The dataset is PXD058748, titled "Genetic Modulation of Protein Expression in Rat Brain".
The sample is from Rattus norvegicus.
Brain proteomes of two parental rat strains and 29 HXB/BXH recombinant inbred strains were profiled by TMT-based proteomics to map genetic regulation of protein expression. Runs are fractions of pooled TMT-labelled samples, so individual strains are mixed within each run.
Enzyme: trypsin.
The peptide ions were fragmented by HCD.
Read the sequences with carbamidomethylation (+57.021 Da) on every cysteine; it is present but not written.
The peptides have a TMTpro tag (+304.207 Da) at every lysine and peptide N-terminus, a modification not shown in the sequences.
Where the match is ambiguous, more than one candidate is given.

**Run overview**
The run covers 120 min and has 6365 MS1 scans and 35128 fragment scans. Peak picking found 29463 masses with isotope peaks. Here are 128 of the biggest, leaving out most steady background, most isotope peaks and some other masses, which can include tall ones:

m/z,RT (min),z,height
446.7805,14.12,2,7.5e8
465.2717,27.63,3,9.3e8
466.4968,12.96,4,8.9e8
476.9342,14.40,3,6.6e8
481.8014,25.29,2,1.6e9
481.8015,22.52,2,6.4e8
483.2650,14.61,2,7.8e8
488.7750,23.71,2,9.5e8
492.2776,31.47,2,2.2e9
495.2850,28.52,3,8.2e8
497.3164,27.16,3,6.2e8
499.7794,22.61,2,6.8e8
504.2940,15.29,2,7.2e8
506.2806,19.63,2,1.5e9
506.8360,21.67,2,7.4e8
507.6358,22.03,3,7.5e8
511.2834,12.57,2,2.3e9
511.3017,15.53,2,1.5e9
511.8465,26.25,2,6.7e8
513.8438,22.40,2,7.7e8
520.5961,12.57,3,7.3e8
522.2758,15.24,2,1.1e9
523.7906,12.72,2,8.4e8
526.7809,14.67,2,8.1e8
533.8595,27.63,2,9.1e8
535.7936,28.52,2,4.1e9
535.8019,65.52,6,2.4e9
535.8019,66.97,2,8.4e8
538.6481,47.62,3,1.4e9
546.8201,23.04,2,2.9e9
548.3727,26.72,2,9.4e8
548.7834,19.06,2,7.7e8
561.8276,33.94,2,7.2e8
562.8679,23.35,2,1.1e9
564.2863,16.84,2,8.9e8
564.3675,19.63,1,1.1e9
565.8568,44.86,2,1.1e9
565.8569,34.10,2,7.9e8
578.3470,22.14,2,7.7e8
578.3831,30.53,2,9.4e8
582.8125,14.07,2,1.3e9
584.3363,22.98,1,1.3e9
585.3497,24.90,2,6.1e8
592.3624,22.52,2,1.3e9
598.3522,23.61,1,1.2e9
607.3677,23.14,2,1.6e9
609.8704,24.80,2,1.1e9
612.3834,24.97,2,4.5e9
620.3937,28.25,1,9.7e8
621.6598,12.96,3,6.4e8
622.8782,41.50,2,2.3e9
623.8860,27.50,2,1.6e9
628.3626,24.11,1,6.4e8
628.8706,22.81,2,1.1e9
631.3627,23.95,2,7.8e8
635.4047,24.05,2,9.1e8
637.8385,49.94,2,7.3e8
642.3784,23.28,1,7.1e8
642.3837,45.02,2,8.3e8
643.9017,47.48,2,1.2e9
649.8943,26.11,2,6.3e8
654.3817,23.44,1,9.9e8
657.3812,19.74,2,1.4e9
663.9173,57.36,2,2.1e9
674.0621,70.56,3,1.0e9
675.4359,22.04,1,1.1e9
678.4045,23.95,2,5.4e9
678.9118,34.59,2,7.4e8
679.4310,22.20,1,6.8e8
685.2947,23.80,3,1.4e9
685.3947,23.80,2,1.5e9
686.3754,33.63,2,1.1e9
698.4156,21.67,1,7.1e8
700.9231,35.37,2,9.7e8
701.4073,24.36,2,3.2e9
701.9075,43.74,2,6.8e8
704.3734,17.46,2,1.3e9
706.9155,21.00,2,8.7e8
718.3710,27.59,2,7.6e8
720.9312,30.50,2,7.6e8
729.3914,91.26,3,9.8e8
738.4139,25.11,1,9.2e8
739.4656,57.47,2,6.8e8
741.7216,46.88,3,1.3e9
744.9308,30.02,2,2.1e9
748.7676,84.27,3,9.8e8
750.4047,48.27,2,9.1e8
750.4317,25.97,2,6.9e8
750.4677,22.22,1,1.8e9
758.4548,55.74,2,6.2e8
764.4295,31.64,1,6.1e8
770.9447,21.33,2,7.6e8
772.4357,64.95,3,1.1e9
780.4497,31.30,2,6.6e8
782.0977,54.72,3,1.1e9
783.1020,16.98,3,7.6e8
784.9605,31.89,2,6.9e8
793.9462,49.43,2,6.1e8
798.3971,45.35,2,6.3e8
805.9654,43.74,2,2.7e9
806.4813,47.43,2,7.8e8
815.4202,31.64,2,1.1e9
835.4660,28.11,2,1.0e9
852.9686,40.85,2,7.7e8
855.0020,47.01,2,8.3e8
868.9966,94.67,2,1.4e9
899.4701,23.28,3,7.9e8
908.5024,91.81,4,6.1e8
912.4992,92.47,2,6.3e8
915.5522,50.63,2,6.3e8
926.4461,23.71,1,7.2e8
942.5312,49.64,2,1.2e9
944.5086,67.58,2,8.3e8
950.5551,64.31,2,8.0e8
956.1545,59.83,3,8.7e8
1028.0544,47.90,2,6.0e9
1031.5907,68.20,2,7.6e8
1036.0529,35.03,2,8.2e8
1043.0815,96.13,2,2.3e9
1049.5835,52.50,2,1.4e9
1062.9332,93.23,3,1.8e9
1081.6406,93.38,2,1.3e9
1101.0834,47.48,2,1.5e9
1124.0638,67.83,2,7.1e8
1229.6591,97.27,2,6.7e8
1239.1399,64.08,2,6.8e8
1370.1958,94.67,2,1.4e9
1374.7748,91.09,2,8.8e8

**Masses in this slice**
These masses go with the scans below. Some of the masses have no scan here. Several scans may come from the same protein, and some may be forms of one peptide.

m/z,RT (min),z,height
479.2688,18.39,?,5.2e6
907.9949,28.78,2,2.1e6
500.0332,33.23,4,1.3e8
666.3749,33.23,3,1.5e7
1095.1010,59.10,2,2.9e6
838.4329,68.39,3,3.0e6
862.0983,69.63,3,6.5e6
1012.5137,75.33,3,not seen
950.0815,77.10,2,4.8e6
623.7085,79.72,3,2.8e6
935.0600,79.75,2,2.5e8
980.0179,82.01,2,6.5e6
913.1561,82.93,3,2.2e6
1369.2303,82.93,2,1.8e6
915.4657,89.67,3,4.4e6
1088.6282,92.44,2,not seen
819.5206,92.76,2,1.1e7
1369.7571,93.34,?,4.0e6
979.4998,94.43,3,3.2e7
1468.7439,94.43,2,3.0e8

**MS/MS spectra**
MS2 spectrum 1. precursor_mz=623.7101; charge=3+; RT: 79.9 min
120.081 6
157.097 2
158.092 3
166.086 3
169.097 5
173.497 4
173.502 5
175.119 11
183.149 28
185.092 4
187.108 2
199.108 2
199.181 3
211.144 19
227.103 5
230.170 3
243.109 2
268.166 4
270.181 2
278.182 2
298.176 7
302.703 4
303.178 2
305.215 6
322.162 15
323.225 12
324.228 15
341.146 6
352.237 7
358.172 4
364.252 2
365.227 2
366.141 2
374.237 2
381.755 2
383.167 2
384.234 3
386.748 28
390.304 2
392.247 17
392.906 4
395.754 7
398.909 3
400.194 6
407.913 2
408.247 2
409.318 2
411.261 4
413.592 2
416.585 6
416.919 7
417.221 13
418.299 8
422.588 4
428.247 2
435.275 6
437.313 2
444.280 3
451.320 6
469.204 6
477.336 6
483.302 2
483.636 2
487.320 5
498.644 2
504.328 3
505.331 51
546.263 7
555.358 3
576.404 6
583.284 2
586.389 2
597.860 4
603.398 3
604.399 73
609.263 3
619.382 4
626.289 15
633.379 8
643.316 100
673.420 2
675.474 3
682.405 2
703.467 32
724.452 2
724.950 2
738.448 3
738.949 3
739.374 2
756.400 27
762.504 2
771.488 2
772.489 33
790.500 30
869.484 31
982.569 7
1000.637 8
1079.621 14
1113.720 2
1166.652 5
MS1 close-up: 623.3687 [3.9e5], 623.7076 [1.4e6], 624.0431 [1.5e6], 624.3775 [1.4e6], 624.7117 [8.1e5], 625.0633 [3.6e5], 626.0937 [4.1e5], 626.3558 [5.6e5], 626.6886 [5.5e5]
Matched peaks: 175.119: y1+, 303.178: y2+, 417.221: y3+, 546.263: y4+, 643.316: y5+, 322.162: y5++, 756.400: y6+, 869.484: y7+, 982.569: y8+, 1079.621: y9+, 1166.652: y10+, 392.247: b1+, 505.331: b2+, 604.399: b3+, 703.467: b4+, 790.500: b5+, 1000.637: b7+, 1113.720: b8+, 158.092: y1-NH3+, 400.194: y3-NH3+, 626.289: y5-NH3+, 739.374: y6-NH3+, 487.320: b2-H2O+, 586.389: b3-H2O+, 772.489: b5-H2O+, 364.252: a1+, 477.336: a2+, 576.404: a3+, 675.474: a4+, 762.504: a5+, 157.097: int. SP-CO, 169.097: int. VS-H2O, 183.149: int. PI-CO, 185.092: int. SP, 187.108: int. VS, 199.108: int. PE-CO, 211.144: int. PI, 227.103: int. PE, 243.109: int. NQ, 298.176: int. SPI, 324.228: int. PIL, 341.146: int. PEN, 411.261: int. SPIL, 437.313: int. PILI, 469.204: int. PENQ, 305.215: whole tag
Call: SIVVSPILIPENQR
Reliability: high

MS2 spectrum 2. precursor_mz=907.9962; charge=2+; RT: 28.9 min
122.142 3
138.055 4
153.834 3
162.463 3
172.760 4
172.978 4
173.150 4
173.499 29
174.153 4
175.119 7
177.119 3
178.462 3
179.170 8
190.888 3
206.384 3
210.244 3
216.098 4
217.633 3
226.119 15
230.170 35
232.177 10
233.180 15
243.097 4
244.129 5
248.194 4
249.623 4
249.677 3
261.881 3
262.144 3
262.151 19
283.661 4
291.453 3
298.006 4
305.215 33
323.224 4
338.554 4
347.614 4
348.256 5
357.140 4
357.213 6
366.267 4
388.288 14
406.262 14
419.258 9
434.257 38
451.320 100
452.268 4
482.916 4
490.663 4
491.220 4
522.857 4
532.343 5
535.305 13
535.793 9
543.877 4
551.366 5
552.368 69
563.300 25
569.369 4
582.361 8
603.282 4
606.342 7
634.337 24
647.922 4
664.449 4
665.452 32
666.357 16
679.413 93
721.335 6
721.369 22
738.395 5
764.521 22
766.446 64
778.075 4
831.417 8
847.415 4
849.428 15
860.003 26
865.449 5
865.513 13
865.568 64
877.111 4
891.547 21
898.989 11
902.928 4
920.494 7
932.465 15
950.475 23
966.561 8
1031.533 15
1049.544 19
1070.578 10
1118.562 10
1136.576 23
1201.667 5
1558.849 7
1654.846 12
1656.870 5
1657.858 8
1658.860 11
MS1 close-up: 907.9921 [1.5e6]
Matched peaks: 451.320: y1+, 582.361: y2+, 679.413: y3+, 766.446: y4+, 865.513: y5+, 966.561: y6+, 434.257: b1+, 563.300: b2+, 634.337: b3+, 721.369: b4+, 849.428: b5+, 950.475: b6+, 1049.544: b7+, 1136.576: b8+, 831.417: b5-H2O+, 932.465: b6-H2O+, 1031.533: b7-H2O+, 1118.562: b8-H2O+, 406.262: a1+, 535.305: a2+, 606.342: a3+, 898.989: precursor-H2O++, 216.098: int. SQ, 305.215: whole tag
Call: EEASQTVSPMK
Reliability: high

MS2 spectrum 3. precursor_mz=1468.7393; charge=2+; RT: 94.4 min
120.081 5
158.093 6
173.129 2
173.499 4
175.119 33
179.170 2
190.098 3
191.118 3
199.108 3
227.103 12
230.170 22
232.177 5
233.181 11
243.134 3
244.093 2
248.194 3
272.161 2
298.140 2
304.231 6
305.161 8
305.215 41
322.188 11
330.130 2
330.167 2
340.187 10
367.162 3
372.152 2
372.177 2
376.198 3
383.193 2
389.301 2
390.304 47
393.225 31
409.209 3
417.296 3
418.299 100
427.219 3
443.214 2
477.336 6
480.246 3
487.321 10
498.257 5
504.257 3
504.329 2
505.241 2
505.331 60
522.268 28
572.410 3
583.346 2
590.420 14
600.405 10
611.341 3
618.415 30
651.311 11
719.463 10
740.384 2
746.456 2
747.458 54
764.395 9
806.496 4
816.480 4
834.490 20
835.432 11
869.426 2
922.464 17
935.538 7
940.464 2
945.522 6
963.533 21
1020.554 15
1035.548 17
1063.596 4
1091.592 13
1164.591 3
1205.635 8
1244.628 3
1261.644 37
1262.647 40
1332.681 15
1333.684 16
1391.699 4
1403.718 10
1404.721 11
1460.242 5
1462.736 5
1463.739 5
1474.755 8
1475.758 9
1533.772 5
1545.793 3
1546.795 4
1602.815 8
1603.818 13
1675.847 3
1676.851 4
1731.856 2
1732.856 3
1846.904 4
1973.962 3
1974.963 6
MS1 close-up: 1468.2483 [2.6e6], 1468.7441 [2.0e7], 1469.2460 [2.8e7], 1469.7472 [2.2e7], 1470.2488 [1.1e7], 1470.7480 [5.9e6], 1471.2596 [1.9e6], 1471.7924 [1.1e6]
Matched peaks: 175.119: y1+, 322.188: y2+, 393.225: y3+, 522.268: y4+, 651.311: y5+, 764.395: y6+, 835.432: y7+, 922.464: y8+, 1035.548: y9+, 1164.591: y10+, 1261.644: y11+, 1332.681: y12+, 1403.718: y13+, 1474.755: y14+, 1545.793: y15+, 1602.815: y16+, 1731.856: y17+, 1973.962: y20+, 418.299: b1+, 505.331: b2+, 618.415: b3+, 747.458: b4+, 834.490: b5+, 963.533: b6+, 1020.554: b7+, 1091.592: b8+, 1205.635: b9+, 1391.699: b11+, 1462.736: b12+, 1533.772: b13+, 1675.847: b15+, 158.093: y1-NH3+, 305.161: y2-NH3+, 376.198: y3-NH3+, 504.257: y4-H2O+, 505.241: y4-NH3+, 1244.628: y11-NH3+, 487.321: b2-H2O+, 600.405: b3-H2O+, 816.480: b5-H2O+, 945.522: b6-H2O+, 390.304: a1+, 477.336: a2+, 590.420: a3+, 719.463: a4+, 806.496: a5+, 935.538: a6+, 1063.596: a8+, 1460.242: precursor-NH3++, 199.108: int. PE-CO, 227.103: int. PE, 243.134: int. LE, 244.093: int. NE, 272.161: int. LSA, 298.140: int. APE, 330.130: int. EEA, 330.167: int. SLE, 340.187: int. PEL, 372.152: int. EGAN, 372.177: int. LEE, 427.219: int. PELS, 443.214: int. ALEE, 498.257: int. PELSA, 611.341: int. PELSAL, 120.081: immonium F, 305.215: whole tag, 1262.647: y11+ iso1, 1333.684: y12+ iso1, 1404.721: y13+ iso1, 1463.739: b12+ iso1, 1475.758: y14+ iso1, 1546.795: y15+ iso1, 1603.818: y16+ iso1, 1676.851: b15+ iso1, 1732.856: y17+ iso1
Call: LSLESEGANEGAAAAPELSALEEAFR
Reliability: high

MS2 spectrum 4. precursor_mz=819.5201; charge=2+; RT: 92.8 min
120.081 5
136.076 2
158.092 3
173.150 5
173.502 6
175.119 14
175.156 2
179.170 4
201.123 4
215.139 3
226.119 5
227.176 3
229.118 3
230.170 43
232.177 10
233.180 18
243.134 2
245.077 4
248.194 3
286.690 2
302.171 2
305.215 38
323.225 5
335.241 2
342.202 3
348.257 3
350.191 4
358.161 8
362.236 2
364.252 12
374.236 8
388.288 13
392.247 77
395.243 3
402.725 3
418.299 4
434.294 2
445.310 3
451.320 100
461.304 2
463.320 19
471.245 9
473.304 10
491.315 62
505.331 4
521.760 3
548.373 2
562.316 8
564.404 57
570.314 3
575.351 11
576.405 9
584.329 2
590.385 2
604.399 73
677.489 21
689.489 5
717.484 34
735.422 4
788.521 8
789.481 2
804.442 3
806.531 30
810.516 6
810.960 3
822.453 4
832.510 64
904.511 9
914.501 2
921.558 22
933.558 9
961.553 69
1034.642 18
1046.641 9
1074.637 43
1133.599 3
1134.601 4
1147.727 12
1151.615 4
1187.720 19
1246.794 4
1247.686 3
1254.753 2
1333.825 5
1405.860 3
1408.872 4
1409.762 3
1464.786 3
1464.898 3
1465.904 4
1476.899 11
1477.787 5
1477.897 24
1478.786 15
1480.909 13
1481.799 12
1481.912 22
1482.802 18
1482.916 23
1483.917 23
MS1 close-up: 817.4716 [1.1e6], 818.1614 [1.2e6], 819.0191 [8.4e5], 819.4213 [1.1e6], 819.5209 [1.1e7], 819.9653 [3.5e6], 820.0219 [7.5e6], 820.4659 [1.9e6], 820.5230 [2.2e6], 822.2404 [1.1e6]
Matched peaks: 451.320: y1+, 564.404: y2+, 677.489: y3+, 806.531: y4+, 921.558: y5+, 1034.642: y6+, 1147.727: y7+, 1246.794: y8+, 392.247: b1+, 491.315: b2+, 604.399: b3+, 717.484: b4+, 832.510: b5+, 961.553: b6+, 1074.637: b7+, 1187.720: b8+, 434.294: y1-NH3+, 788.521: y4-H2O+, 473.304: b2-H2O+, 364.252: a1+, 463.320: a2+, 576.405: a3+, 689.489: a4+, 933.558: a6+, 1046.641: a7+, 810.516: precursor-H2O++, 201.123: int. LD-CO, 215.139: int. EI-CO, 227.176: int. LL, 229.118: int. LD, 243.134: int. EI, 245.077: int. DE, 342.202: int. LLD, 358.161: int. LDE, 471.245: int. LLDE, 305.215: whole tag
Call: SVLLDEILK
Reliability: high
Probable co-eluting peptide: SLTESLESILSR, 2+, precursor 819.96. Ions: 175.119: y1+, 505.331: b2+, 575.351: y5+, 735.422: b4+, 822.453: b5+, 904.511: y8+, 1134.601: y10+, 1151.615: b8+, 1247.686: y11+

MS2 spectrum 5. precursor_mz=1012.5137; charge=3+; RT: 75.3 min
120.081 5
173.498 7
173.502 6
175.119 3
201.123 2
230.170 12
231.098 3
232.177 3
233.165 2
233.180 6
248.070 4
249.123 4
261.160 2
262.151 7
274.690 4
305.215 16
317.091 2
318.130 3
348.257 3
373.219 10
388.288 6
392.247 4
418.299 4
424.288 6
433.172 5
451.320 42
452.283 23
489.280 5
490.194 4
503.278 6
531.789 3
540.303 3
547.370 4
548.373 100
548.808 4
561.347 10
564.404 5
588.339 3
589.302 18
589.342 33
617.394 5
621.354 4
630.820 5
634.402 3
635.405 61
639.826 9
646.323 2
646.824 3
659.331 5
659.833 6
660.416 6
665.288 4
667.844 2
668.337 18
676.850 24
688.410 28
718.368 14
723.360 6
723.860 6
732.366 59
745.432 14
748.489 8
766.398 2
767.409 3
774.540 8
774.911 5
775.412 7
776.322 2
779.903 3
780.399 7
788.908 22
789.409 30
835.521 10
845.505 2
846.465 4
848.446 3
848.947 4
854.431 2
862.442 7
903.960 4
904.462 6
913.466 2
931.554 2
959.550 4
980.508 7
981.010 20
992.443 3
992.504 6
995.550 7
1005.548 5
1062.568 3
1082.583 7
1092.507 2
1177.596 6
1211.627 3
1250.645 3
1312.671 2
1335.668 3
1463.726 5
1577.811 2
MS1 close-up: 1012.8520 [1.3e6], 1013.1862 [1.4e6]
Matched peaks: 451.320: y1+, 548.373: y2+, 274.690: y2++, 635.405: y3+, 748.489: y4+, 835.521: y5+, 995.550: y6+, 1082.583: y7+, 1211.627: y8+, 1312.671: y9+, 452.283: b1+, 589.342: b2+, 688.410: b3+, 745.432: b4+, 373.219: b4++, 1005.548: b6+, 503.278: b6++, 1062.568: b7+, 531.789: b7++, 1177.596: b8+, 589.302: b8++, 639.826: b9++, 1335.668: b10+, 668.337: b10++, 1463.726: b11+, 732.366: b11++, 788.908: b12++, 862.442: b13++, 617.394: y3-H2O+, 630.820: b9-H2O++, 659.331: b10-H2O++, 723.360: b11-H2O++, 779.903: b12-H2O++, 780.399: b12-NH3++, 903.960: b14-H2O++, 1092.507: b17-NH3++, 424.288: a1+, 561.347: a2+, 660.416: a3+, 201.123: int. SI, 231.098: int. TE, 233.165: int. LF-CO, 248.070: int. SC, 249.123: int. FT, 261.160: int. LF, 318.130: int. TES, 433.172: int. PYGD, 120.081: immonium F, 305.215: whole tag, 659.833: b10-H2O++ iso1, 723.860: b11-H2O++ iso1, 789.409: b12++ iso1, 904.462: b14-H2O++ iso1
Call: FHVGPYGDTGQLFTESCSISPK
Reliability: fairly high

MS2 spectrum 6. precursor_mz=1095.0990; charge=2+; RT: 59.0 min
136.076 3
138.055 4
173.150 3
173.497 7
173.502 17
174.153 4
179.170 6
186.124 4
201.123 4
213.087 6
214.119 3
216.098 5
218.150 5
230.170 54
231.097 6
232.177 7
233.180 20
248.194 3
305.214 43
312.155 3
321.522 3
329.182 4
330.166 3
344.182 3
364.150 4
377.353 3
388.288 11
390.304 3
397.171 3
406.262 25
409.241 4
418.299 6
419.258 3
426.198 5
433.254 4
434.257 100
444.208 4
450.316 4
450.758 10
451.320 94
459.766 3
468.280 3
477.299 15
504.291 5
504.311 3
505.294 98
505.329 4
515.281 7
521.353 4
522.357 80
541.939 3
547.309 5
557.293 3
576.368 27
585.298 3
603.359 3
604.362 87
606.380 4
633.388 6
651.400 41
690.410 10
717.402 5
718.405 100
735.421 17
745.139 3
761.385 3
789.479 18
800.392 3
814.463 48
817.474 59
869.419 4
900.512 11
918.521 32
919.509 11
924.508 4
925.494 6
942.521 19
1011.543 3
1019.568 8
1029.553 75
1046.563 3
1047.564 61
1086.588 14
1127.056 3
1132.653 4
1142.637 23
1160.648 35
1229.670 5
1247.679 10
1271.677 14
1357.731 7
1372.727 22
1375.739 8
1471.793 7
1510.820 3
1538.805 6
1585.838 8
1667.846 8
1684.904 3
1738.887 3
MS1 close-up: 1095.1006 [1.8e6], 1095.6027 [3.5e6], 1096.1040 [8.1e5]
Matched peaks: 451.320: y1+, 522.357: y2+, 651.400: y3+, 814.463: y4+, 942.521: y5+, 1029.553: y6+, 1142.637: y7+, 1271.677: y8+, 1372.727: y9+, 1471.793: y10+, 1585.838: y11+, 1684.904: y12+, 434.257: b1+, 505.294: b2+, 604.362: b3+, 718.405: b4+, 817.474: b5+, 918.521: b6+, 1047.564: b7+, 1160.648: b8+, 1247.679: b9+, 1375.739: b10+, 1538.805: b11+, 1667.846: b12+, 1738.887: b13+, 505.329: y2-NH3+, 633.388: y3-H2O+, 924.508: y5-H2O+, 925.494: y5-NH3+, 1011.543: y6-H2O+, 900.512: b6-H2O+, 1229.670: b9-H2O+, 1357.731: b10-H2O+, 406.262: a1+, 477.299: a2+, 576.368: a3+, 690.410: a4+, 789.479: a5+, 1019.568: a7+, 1132.653: a8+, 1086.588: precursor-NH3++, 186.124: int. VN-CO, 201.123: int. VT, 213.087: int. TE-H2O, 214.119: int. VN, 216.098: int. SQ, 231.097: int. TE, 312.155: int. VTE-H2O, 329.182: int. ISQ, 330.166: int. VTE, 344.182: int. TEI, 364.150: int. YEA, 444.208: int. NVTE, 136.076: immonium Y, 305.214: whole tag
Call: EAVNVTEISQYEAK
Reliability: high

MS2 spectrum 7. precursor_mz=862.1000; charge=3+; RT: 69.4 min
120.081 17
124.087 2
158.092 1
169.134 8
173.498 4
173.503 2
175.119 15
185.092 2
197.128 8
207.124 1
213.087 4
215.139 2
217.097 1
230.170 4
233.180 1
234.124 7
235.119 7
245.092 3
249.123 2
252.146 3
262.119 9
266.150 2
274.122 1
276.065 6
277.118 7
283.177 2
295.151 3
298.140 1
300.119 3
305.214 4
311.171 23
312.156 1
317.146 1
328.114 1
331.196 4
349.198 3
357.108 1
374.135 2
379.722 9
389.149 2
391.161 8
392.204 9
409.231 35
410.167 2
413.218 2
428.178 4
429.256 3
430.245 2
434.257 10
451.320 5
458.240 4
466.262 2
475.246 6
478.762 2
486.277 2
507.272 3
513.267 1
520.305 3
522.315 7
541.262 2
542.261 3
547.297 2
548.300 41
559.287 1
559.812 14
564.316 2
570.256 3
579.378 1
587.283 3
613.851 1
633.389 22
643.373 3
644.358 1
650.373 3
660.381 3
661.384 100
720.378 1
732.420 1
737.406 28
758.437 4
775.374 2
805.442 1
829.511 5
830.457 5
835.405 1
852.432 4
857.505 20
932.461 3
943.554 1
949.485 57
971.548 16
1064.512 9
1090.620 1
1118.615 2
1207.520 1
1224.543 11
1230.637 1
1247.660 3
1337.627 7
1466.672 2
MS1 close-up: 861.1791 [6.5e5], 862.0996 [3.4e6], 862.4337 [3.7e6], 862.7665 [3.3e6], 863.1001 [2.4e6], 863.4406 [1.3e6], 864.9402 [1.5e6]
Matched peaks: 175.119: y1+, 409.231: y3+, 522.315: y4+, 650.373: y5+, 737.406: y6+, 852.432: y7+, 949.485: y8+, 475.246: y8++, 1064.512: y9+, 1224.543: y10+, 1337.627: y11+, 1466.672: y12+, 434.257: b1+, 548.300: b2+, 661.384: b3+, 758.437: b4+, 857.505: b5+, 971.548: b6+, 1118.615: b7+, 1247.660: b8+, 158.092: y1-NH3+, 295.151: y2-NH3+, 392.204: y3-NH3+, 720.378: y6-NH3+, 835.405: y7-NH3+, 932.461: y8-NH3+, 1207.520: y10-NH3+, 643.373: b3-H2O+, 644.358: b3-NH3+, 1230.637: b8-NH3+, 520.305: a2+, 633.389: a3+, 829.511: a5+, 943.554: a6+, 1090.620: a7+, 169.134: int. PV-CO, 185.092: int. DP-CO, 197.128: int. PV, 207.124: int. PH-CO, 213.087: int. DP, 234.124: int. NF-CO, 235.119: int. PH, 249.123: int. FE-CO, 262.119: int. NF, 274.122: int. LC, 276.065: int. CD, 277.118: int. FE, 300.119: int. PDS, 311.171: int. PVN, 328.114: int. DPD, 389.149: int. LCD, 391.161: int. NFE, 428.178: int. PDSQ, 458.240: int. PVNF, 541.262: int. PDSQL, 587.283: int. PVNFE, 120.081: immonium F, 305.214: whole tag
Call: ENLPVNFELCDPDSQLPHR
Reliability: high

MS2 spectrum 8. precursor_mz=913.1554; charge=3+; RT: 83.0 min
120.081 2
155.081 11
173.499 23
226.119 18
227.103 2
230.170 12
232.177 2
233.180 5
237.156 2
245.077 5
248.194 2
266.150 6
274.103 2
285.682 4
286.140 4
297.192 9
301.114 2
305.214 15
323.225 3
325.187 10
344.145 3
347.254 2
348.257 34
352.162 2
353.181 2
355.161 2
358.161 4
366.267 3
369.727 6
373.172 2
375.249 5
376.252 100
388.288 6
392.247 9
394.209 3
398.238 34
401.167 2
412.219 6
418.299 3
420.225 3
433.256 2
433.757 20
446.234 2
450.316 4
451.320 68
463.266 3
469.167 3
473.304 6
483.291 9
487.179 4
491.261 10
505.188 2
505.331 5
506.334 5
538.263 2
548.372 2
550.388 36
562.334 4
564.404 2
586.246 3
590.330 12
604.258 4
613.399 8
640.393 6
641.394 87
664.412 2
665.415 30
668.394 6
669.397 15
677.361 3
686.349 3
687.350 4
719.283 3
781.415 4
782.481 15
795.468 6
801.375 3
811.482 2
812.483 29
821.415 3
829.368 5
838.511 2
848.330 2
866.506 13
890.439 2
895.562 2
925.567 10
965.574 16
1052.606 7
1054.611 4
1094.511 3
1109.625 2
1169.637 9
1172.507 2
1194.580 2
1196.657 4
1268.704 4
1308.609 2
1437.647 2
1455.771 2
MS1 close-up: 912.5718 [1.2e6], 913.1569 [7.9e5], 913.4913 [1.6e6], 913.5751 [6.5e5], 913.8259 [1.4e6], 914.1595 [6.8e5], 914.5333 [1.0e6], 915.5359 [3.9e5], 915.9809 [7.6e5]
Matched peaks: 451.320: y1+, 550.388: y2+, 665.415: y3+, 812.483: y4+, 925.567: y5+, 1054.611: y6+, 1169.637: y7+, 1268.704: y8+, 376.252: b1+, 473.304: b2+, 641.394: b4+, 795.468: b6+, 866.506: b7+, 965.574: b8+, 1052.606: b9+, 1109.625: b10+, 1196.657: b11+, 348.257: a1+, 613.399: a4+, 838.511: a7+, 155.081: int. PG, 226.119: int. APG, 245.077: int. DE, 266.150: int. PPA, 274.103: int. SGE, 286.140: int. GEV, 325.187: int. PGAV, 344.145: int. EVD, 358.161: int. DEL, 373.172: int. SGEV, 394.209: int. PAPGA, 401.167: int. GEVD, 412.219: int. PGAVS, 420.225: int. PPAPG, 491.261: int. PPAPGA, 120.081: immonium F, 305.214: whole tag
Call: APPAPGAVSGSSGEVDELFDVK
Reliability: high

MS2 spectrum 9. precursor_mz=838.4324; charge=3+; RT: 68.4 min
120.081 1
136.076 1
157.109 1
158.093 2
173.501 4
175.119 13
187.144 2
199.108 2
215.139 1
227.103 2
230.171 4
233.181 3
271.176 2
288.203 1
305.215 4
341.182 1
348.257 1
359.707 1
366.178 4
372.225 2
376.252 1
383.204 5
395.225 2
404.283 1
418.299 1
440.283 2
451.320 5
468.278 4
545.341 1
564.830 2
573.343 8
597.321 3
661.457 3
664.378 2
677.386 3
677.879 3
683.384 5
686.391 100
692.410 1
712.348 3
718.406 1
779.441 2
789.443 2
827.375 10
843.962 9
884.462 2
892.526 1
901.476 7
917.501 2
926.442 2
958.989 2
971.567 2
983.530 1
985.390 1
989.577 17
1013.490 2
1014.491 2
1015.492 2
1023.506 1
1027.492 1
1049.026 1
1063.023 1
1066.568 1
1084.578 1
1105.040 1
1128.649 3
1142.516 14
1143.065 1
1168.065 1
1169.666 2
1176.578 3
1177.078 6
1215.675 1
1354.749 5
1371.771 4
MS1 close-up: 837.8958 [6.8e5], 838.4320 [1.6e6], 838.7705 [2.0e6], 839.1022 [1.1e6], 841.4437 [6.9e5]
Matched peaks: 175.119: y1+, 288.203: y2+, 545.341: y5+, 692.410: y6+, 779.441: y7+, 892.526: y8+, 989.577: y9+, 573.343: y10++, 1371.771: y12+, 686.391: y12++, 843.962: y15++, 901.476: y16++, 958.989: y17++, 1023.506: y18++, 468.278: b1+, 597.321: b2+, 712.348: b3+, 827.375: b4+, 926.442: b5+, 1027.492: b6+, 1142.516: b7+, 1013.490: b15++, 1063.023: b16++, 157.109: y1-H2O+, 158.093: y1-NH3+, 271.176: y2-NH3+, 372.225: y3-NH3+, 971.567: y9-H2O+, 1128.649: y10-NH3+, 564.830: y10-NH3++, 1354.749: y12-NH3+, 677.386: y12-H2O++, 677.879: y12-NH3++, 1105.040: b17-NH3++, 440.283: a1+, 187.144: int. TL-CO, 199.108: int. PE-CO, 215.139: int. TL, 227.103: int. PE, 383.204: int. PER, 120.081: immonium F, 136.076: immonium Y, 305.215: whole tag
Call: YEDDVTDPERPLSFGVTLR
Reliability: high

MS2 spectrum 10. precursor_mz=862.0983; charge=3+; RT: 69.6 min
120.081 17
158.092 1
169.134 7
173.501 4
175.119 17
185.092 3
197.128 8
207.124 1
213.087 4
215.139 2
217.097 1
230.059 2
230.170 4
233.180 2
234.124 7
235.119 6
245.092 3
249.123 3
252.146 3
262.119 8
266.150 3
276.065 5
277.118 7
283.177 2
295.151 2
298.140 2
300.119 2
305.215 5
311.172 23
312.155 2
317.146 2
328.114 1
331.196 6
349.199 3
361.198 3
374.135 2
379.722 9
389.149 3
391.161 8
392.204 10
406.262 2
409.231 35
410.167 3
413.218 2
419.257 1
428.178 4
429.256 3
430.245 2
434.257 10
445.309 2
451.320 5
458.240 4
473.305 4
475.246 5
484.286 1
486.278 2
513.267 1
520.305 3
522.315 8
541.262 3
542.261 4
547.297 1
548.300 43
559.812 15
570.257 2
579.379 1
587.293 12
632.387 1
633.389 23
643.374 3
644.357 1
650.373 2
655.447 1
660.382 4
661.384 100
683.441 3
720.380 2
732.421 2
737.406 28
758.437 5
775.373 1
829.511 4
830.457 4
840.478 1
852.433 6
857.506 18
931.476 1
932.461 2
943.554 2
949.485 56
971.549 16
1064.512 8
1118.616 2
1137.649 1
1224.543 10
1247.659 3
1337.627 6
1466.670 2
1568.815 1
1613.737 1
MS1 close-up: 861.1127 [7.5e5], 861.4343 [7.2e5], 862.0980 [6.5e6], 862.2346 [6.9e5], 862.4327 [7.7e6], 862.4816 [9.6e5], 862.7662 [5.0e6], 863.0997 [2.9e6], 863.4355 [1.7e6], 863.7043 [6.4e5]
The same precursor as scan 7 and at about the same time. Shared peaks include that scan's y6+, y7+, y8+, y8++, y9+, y10+, y11+ and y12+.
Matched peaks: 175.119: y1+, 409.231: y3+, 522.315: y4+, 650.373: y5+, 737.406: y6+, 852.433: y7+, 949.485: y8+, 475.246: y8++, 1064.512: y9+, 1224.543: y10+, 1337.627: y11+, 1466.670: y12+, 1613.737: y13+, 434.257: b1+, 548.300: b2+, 661.384: b3+, 758.437: b4+, 857.506: b5+, 971.549: b6+, 1118.616: b7+, 1247.659: b8+, 158.092: y1-NH3+, 295.151: y2-NH3+, 392.204: y3-NH3+, 720.380: y6-NH3+, 931.476: y8-H2O+, 932.461: y8-NH3+, 643.374: b3-H2O+, 644.357: b3-NH3+, 840.478: b5-NH3+, 406.262: a1+, 520.305: a2+, 633.389: a3+, 829.511: a5+, 943.554: a6+, 169.134: int. PV-CO, 185.092: int. DP-CO, 197.128: int. PV, 207.124: int. PH-CO, 213.087: int. DP, 234.124: int. NF-CO, 235.119: int. PH, 249.123: int. FE-CO, 262.119: int. NF, 276.065: int. CD, 277.118: int. FE, 300.119: int. PDS, 311.172: int. PVN, 328.114: int. DPD, 389.149: int. LCD, 391.161: int. NFE, 428.178: int. PDSQ, 458.240: int. PVNF, 541.262: int. PDSQL, 120.081: immonium F, 305.215: whole tag
Call: ENLPVNFELCDPDSQLPHR
Reliability: high

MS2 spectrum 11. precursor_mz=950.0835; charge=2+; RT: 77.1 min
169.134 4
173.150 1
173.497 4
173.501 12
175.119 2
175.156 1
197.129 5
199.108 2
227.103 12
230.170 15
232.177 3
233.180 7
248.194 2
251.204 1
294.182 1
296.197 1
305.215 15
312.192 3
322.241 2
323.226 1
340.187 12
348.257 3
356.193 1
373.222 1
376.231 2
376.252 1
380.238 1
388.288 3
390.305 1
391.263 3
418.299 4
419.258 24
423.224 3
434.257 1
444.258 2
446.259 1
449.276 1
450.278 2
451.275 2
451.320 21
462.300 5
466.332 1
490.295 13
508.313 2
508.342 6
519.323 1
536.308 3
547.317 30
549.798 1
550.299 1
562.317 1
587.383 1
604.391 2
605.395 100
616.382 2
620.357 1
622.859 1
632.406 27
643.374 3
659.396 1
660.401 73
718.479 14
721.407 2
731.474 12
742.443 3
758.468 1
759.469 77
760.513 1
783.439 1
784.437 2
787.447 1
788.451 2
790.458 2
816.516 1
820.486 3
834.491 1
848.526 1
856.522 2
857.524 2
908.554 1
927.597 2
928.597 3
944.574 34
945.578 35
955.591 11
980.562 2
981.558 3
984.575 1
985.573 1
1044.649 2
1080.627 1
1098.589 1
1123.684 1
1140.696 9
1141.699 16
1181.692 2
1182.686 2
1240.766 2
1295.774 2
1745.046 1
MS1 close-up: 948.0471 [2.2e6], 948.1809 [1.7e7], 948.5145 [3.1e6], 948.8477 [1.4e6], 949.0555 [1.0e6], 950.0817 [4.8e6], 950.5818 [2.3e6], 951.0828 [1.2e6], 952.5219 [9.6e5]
Matched peaks: 451.320: y1+, 508.342: y2+, 605.395: y3+, 718.479: y4+, 944.574: y6+, 1140.696: y8+, 419.258: b1+, 490.295: b2+, 547.317: b3+, 660.401: b4+, 759.469: b5+, 856.522: b6+, 955.591: b7+, 1181.692: b9+, 587.383: y3-H2O+, 643.374: b4-NH3+, 742.443: b5-NH3+, 391.263: a1+, 462.300: a2+, 519.323: a3+, 632.406: a4+, 731.474: a5+, 927.597: a7+, 169.134: int. VP-CO, 197.129: int. VP, 199.108: int. PE-CO, 227.103: int. PE, 294.182: int. PVP, 296.197: int. VPV, 340.187: int. PEL, 423.224: int. PVPE, 536.308: int. PVPEL, 305.215: whole tag, 857.524: b6+ iso1, 945.578: y6+ iso1, 1182.686: b9+ iso1
Call: NAGLVPVPELPGK
Reliability: high

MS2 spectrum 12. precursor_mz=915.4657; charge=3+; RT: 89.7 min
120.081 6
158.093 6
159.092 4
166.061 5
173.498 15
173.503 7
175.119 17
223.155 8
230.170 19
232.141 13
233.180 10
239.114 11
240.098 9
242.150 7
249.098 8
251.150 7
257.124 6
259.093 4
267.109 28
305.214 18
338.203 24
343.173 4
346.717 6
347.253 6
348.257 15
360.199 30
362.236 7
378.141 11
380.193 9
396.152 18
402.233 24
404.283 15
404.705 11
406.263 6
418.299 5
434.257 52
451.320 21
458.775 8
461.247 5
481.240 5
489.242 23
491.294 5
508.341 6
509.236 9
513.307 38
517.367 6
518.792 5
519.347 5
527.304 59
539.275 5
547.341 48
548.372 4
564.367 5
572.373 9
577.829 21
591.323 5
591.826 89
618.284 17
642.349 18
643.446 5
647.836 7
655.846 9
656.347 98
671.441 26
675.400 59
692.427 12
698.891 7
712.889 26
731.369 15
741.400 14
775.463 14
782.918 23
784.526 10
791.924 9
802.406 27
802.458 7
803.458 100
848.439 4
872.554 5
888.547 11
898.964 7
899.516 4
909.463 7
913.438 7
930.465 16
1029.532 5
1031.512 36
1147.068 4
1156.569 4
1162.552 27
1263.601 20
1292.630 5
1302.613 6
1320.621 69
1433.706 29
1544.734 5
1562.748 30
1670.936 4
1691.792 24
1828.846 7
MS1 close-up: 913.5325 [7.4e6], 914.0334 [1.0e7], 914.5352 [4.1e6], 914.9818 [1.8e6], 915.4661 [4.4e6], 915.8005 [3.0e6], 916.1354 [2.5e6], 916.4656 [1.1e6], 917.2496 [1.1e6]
Matched peaks: 175.119: y1+, 232.141: y2+, 360.199: y3+, 489.242: y4+, 618.284: y5+, 731.369: y6+, 802.406: y7+, 930.465: y8+, 1031.512: y9+, 1162.552: y10+, 1263.601: y11+, 1320.621: y12+, 1433.706: y13+, 1562.748: y14+, 1691.792: y15+, 1828.846: y16+, 434.257: b1+, 547.341: b2+, 675.400: b3+, 803.458: b4+, 527.304: b6++, 591.826: b7++, 656.347: b8++, 712.889: b9++, 741.400: b10++, 791.924: b11++, 158.093: y1-NH3+, 343.173: y3-NH3+, 913.438: y8-NH3+, 1302.613: y12-H2O+, 1544.734: y14-H2O+, 1147.068: y20-H2O++, 899.516: b5-NH3+, 518.792: b6-NH3++, 647.836: b8-NH3++, 782.918: b11-H2O++, 848.439: b12-H2O++, 898.964: b13-H2O++, 406.263: a1+, 519.347: a2+, 775.463: a4+, 909.463: precursor-H2O+++, 223.155: int. LH-CO, 239.114: int. HE-CO, 242.150: int. IQ, 249.098: int. HE-H2O, 251.150: int. LH, 257.124: int. QQ, 259.093: int. EE, 267.109: int. HE, 378.141: int. HEE-H2O, 380.193: int. LHE, 396.152: int. HEE, 509.236: int. LHEE, 305.214: whole tag
Call: EIQQLHEELGTMTQALEEQGR
Reliability: high

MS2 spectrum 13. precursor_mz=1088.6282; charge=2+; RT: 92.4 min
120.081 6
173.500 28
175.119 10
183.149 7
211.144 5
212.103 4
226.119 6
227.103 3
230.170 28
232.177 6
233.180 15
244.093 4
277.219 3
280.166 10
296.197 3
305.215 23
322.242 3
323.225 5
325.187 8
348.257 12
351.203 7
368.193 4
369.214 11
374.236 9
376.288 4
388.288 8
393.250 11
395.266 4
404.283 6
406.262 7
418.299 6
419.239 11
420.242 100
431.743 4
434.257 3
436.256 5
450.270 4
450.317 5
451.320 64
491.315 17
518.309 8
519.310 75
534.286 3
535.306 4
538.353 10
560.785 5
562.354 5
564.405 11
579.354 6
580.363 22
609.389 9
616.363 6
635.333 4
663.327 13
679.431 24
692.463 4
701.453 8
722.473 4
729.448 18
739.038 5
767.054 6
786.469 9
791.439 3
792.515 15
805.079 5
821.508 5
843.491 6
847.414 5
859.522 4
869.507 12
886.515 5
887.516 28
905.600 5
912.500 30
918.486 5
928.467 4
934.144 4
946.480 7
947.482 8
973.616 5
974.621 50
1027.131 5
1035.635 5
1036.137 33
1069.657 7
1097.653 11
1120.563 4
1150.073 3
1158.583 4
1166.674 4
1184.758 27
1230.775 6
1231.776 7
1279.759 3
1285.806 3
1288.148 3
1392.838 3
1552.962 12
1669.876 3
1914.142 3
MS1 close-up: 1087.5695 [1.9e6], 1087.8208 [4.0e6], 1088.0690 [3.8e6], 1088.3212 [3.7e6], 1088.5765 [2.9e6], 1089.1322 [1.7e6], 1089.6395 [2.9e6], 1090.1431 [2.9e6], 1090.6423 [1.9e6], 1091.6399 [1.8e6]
Matched peaks: 451.320: y1+, 538.353: y2+, 609.389: y3+, 722.473: y4+, 1230.775: y9+, 420.242: b1+, 534.286: b2+, 663.327: b3+, 847.414: b5+, 946.480: b6+, 928.467: b6-H2O+, 635.333: a3+, 918.486: a6+, 325.187: int. PNL, 305.215: whole tag, 947.482: b6+ iso1, 1231.776: y9+ iso1
Call: DNEPSVPNLLALASK
Reliability: high

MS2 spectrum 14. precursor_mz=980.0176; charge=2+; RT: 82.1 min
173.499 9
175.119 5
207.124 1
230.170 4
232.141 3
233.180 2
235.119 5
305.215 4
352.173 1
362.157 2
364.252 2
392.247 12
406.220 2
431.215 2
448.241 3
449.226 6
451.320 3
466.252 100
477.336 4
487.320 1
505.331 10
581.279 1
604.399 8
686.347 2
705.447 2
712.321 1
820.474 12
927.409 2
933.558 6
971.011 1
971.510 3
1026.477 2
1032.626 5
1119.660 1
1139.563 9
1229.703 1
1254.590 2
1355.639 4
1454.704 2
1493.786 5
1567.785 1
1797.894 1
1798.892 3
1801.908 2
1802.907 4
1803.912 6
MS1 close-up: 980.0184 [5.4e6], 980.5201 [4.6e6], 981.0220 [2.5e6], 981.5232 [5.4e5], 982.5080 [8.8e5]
Matched peaks: 175.119: y1+, 232.141: y2+, 466.252: y4+, 581.279: y5+, 712.321: y6+, 927.409: y8+, 1026.477: y9+, 1139.563: y10+, 1254.590: y11+, 1355.639: y12+, 1454.704: y13+, 1567.785: y14+, 392.247: b1+, 505.331: b2+, 604.399: b3+, 705.447: b4+, 820.474: b5+, 933.558: b6+, 1032.626: b7+, 1119.660: b8+, 1493.786: b11+, 352.173: y3-NH3+, 448.241: y4-H2O+, 449.226: y4-NH3+, 487.320: b2-H2O+, 1229.703: b9-H2O+, 364.252: a1+, 477.336: a2+, 971.011: precursor-H2O++, 971.510: precursor-NH3++, 207.124: int. PH-CO, 235.119: int. PH, 305.215: whole tag
Call: SIVTDLVSQMDPHGR
Reliability: high

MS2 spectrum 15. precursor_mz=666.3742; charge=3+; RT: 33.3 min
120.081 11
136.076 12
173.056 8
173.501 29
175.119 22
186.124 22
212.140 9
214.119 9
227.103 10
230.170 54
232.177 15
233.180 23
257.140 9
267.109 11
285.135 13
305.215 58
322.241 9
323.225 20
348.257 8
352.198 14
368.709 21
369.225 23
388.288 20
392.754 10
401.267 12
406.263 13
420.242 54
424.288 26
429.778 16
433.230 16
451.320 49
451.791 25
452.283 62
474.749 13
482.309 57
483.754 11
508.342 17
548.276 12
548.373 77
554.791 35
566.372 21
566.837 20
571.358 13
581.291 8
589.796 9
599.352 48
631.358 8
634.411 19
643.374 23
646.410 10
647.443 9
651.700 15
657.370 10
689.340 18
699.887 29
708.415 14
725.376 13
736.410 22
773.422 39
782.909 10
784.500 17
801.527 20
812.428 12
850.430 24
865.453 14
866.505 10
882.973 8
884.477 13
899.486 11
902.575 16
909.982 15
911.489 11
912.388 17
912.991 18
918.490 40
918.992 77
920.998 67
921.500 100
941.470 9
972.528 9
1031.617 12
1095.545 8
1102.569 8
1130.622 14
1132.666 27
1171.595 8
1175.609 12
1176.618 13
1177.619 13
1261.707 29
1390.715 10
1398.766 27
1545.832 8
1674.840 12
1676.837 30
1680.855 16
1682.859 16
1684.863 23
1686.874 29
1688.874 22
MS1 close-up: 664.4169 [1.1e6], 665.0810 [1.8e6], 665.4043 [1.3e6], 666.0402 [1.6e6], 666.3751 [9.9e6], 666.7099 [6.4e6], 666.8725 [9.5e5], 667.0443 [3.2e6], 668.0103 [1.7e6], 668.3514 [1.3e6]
Matched peaks: 451.320: y1+, 548.373: y2+, 801.527: y4+, 401.267: y4++, 902.575: y5+, 451.791: y5++, 1031.617: y6+, 1132.666: y7+, 566.837: y7++, 1261.707: y8+, 631.358: y8++, 1398.766: y9+, 699.887: y9++, 1545.832: y10+, 773.422: y10++, 452.283: b1+, 599.352: b2+, 736.410: b3+, 368.709: b3++, 865.453: b4+, 433.230: b4++, 483.754: b5++, 1095.545: b6+, 548.276: b6++, 725.376: b9++, 784.500: y4-NH3+, 392.754: y4-NH3++, 474.749: b5-H2O++, 589.796: b7-H2O++, 424.288: a1+, 571.358: a2+, 708.415: a3+, 120.081: immonium F, 305.215: whole tag
Call: FFHETETPRPK
Reliability: high

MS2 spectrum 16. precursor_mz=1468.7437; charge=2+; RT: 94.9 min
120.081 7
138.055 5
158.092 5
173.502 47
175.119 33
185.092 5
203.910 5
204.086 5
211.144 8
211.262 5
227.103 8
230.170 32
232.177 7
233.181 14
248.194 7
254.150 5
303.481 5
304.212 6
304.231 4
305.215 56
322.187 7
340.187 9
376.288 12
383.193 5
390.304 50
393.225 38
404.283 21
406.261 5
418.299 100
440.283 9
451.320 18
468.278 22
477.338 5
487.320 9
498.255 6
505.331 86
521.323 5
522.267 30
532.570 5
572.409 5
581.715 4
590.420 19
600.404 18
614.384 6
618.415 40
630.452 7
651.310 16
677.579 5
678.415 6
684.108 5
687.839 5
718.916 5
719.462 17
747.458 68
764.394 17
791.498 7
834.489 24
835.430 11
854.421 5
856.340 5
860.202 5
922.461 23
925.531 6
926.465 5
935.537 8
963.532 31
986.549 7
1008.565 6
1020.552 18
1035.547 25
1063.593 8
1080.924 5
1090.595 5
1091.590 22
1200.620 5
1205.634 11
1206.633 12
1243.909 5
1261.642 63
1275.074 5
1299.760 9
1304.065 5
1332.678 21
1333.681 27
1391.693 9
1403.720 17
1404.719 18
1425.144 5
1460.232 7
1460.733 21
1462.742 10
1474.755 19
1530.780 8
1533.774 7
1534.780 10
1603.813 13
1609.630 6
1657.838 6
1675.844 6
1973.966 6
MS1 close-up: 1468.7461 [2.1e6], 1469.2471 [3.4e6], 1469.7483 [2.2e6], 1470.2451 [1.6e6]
Same precursor as scan 3. Shared peaks include that scan's y7+, y8+, y9+, y11+, y12+, y13+, y14+ and y20+.
Matched peaks: 175.119: y1+, 322.187: y2+, 393.225: y3+, 522.267: y4+, 651.310: y5+, 764.394: y6+, 835.430: y7+, 922.461: y8+, 1035.547: y9+, 1261.642: y11+, 1332.678: y12+, 1403.720: y13+, 1474.755: y14+, 1973.966: y20+, 418.299: b1+, 505.331: b2+, 618.415: b3+, 747.458: b4+, 834.489: b5+, 963.532: b6+, 1020.552: b7+, 1091.590: b8+, 1205.634: b9+, 1391.693: b11+, 1462.742: b12+, 1533.774: b13+, 1675.844: b15+, 158.092: y1-NH3+, 487.320: b2-H2O+, 600.404: b3-H2O+, 1657.838: b15-H2O+, 390.304: a1+, 477.338: a2+, 590.420: a3+, 719.462: a4+, 935.537: a6+, 1063.593: a8+, 1460.232: precursor-NH3++, 227.103: int. PE, 340.187: int. PEL, 498.255: int. PELSA, 120.081: immonium F, 305.215: whole tag, 1206.633: b9+ iso1, 1333.681: y12+ iso1, 1404.719: y13+ iso1, 1460.733: precursor-NH3++ iso1, 1534.780: b13+ iso1
Call: LSLESEGANEGAAAAPELSALEEAFR
Reliability: high

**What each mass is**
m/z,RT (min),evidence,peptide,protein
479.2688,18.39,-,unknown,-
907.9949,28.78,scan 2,EEASQTVSPMK,Pml
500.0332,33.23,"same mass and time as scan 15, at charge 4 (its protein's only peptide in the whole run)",FFHETETPRPK,Ndufa6 (rests on one peptide)
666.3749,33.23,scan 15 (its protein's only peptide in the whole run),FFHETETPRPK,Ndufa6 (rests on one peptide)
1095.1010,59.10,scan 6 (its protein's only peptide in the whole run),EAVNVTEISQYEAK,Fam169a (rests on one peptide)
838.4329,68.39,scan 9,YEDDVTDPERPLSFGVTLR,Vps13c
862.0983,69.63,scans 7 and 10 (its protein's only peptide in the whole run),ENLPVNFELCDPDSQLPHR,Eif2ak2 (rests on one peptide)
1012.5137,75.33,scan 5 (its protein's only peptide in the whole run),FHVGPYGDTGQLFTESCSISPK,Tex264 (rests on one peptide)
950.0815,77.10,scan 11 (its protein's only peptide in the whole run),NAGLVPVPELPGK,Snx11 (rests on one peptide)
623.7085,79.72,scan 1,SIVVSPILIPENQR,Cdh13
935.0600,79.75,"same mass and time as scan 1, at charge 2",SIVVSPILIPENQR,Cdh13
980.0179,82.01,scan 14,SIVTDLVSQMDPHGR,Opa1
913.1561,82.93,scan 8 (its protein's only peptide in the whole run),APPAPGAVSGSSGEVDELFDVK,Cope (rests on one peptide)
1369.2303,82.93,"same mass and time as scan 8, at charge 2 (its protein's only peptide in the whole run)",APPAPGAVSGSSGEVDELFDVK,Cope (rests on one peptide)
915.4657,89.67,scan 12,EIQQLHEELGTMTQALEEQGR,Pml
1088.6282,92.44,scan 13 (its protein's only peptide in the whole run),DNEPSVPNLLALASK,Naaladl2 (rests on one peptide)
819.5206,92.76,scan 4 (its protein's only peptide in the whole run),SVLLDEILK,Wdr35 (rests on one peptide)
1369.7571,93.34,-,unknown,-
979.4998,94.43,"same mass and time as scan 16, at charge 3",LSLESEGANEGAAAAPELSALEEAFR,Tppp
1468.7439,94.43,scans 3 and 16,LSLESEGANEGAAAAPELSALEEAFR,Tppp

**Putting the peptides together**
- Scans 2 and 12: 2 peptides of PML nuclear body scaffold (Pml, F1M589). These scans cover residues 253-273 and 520-530 of its 934 residues.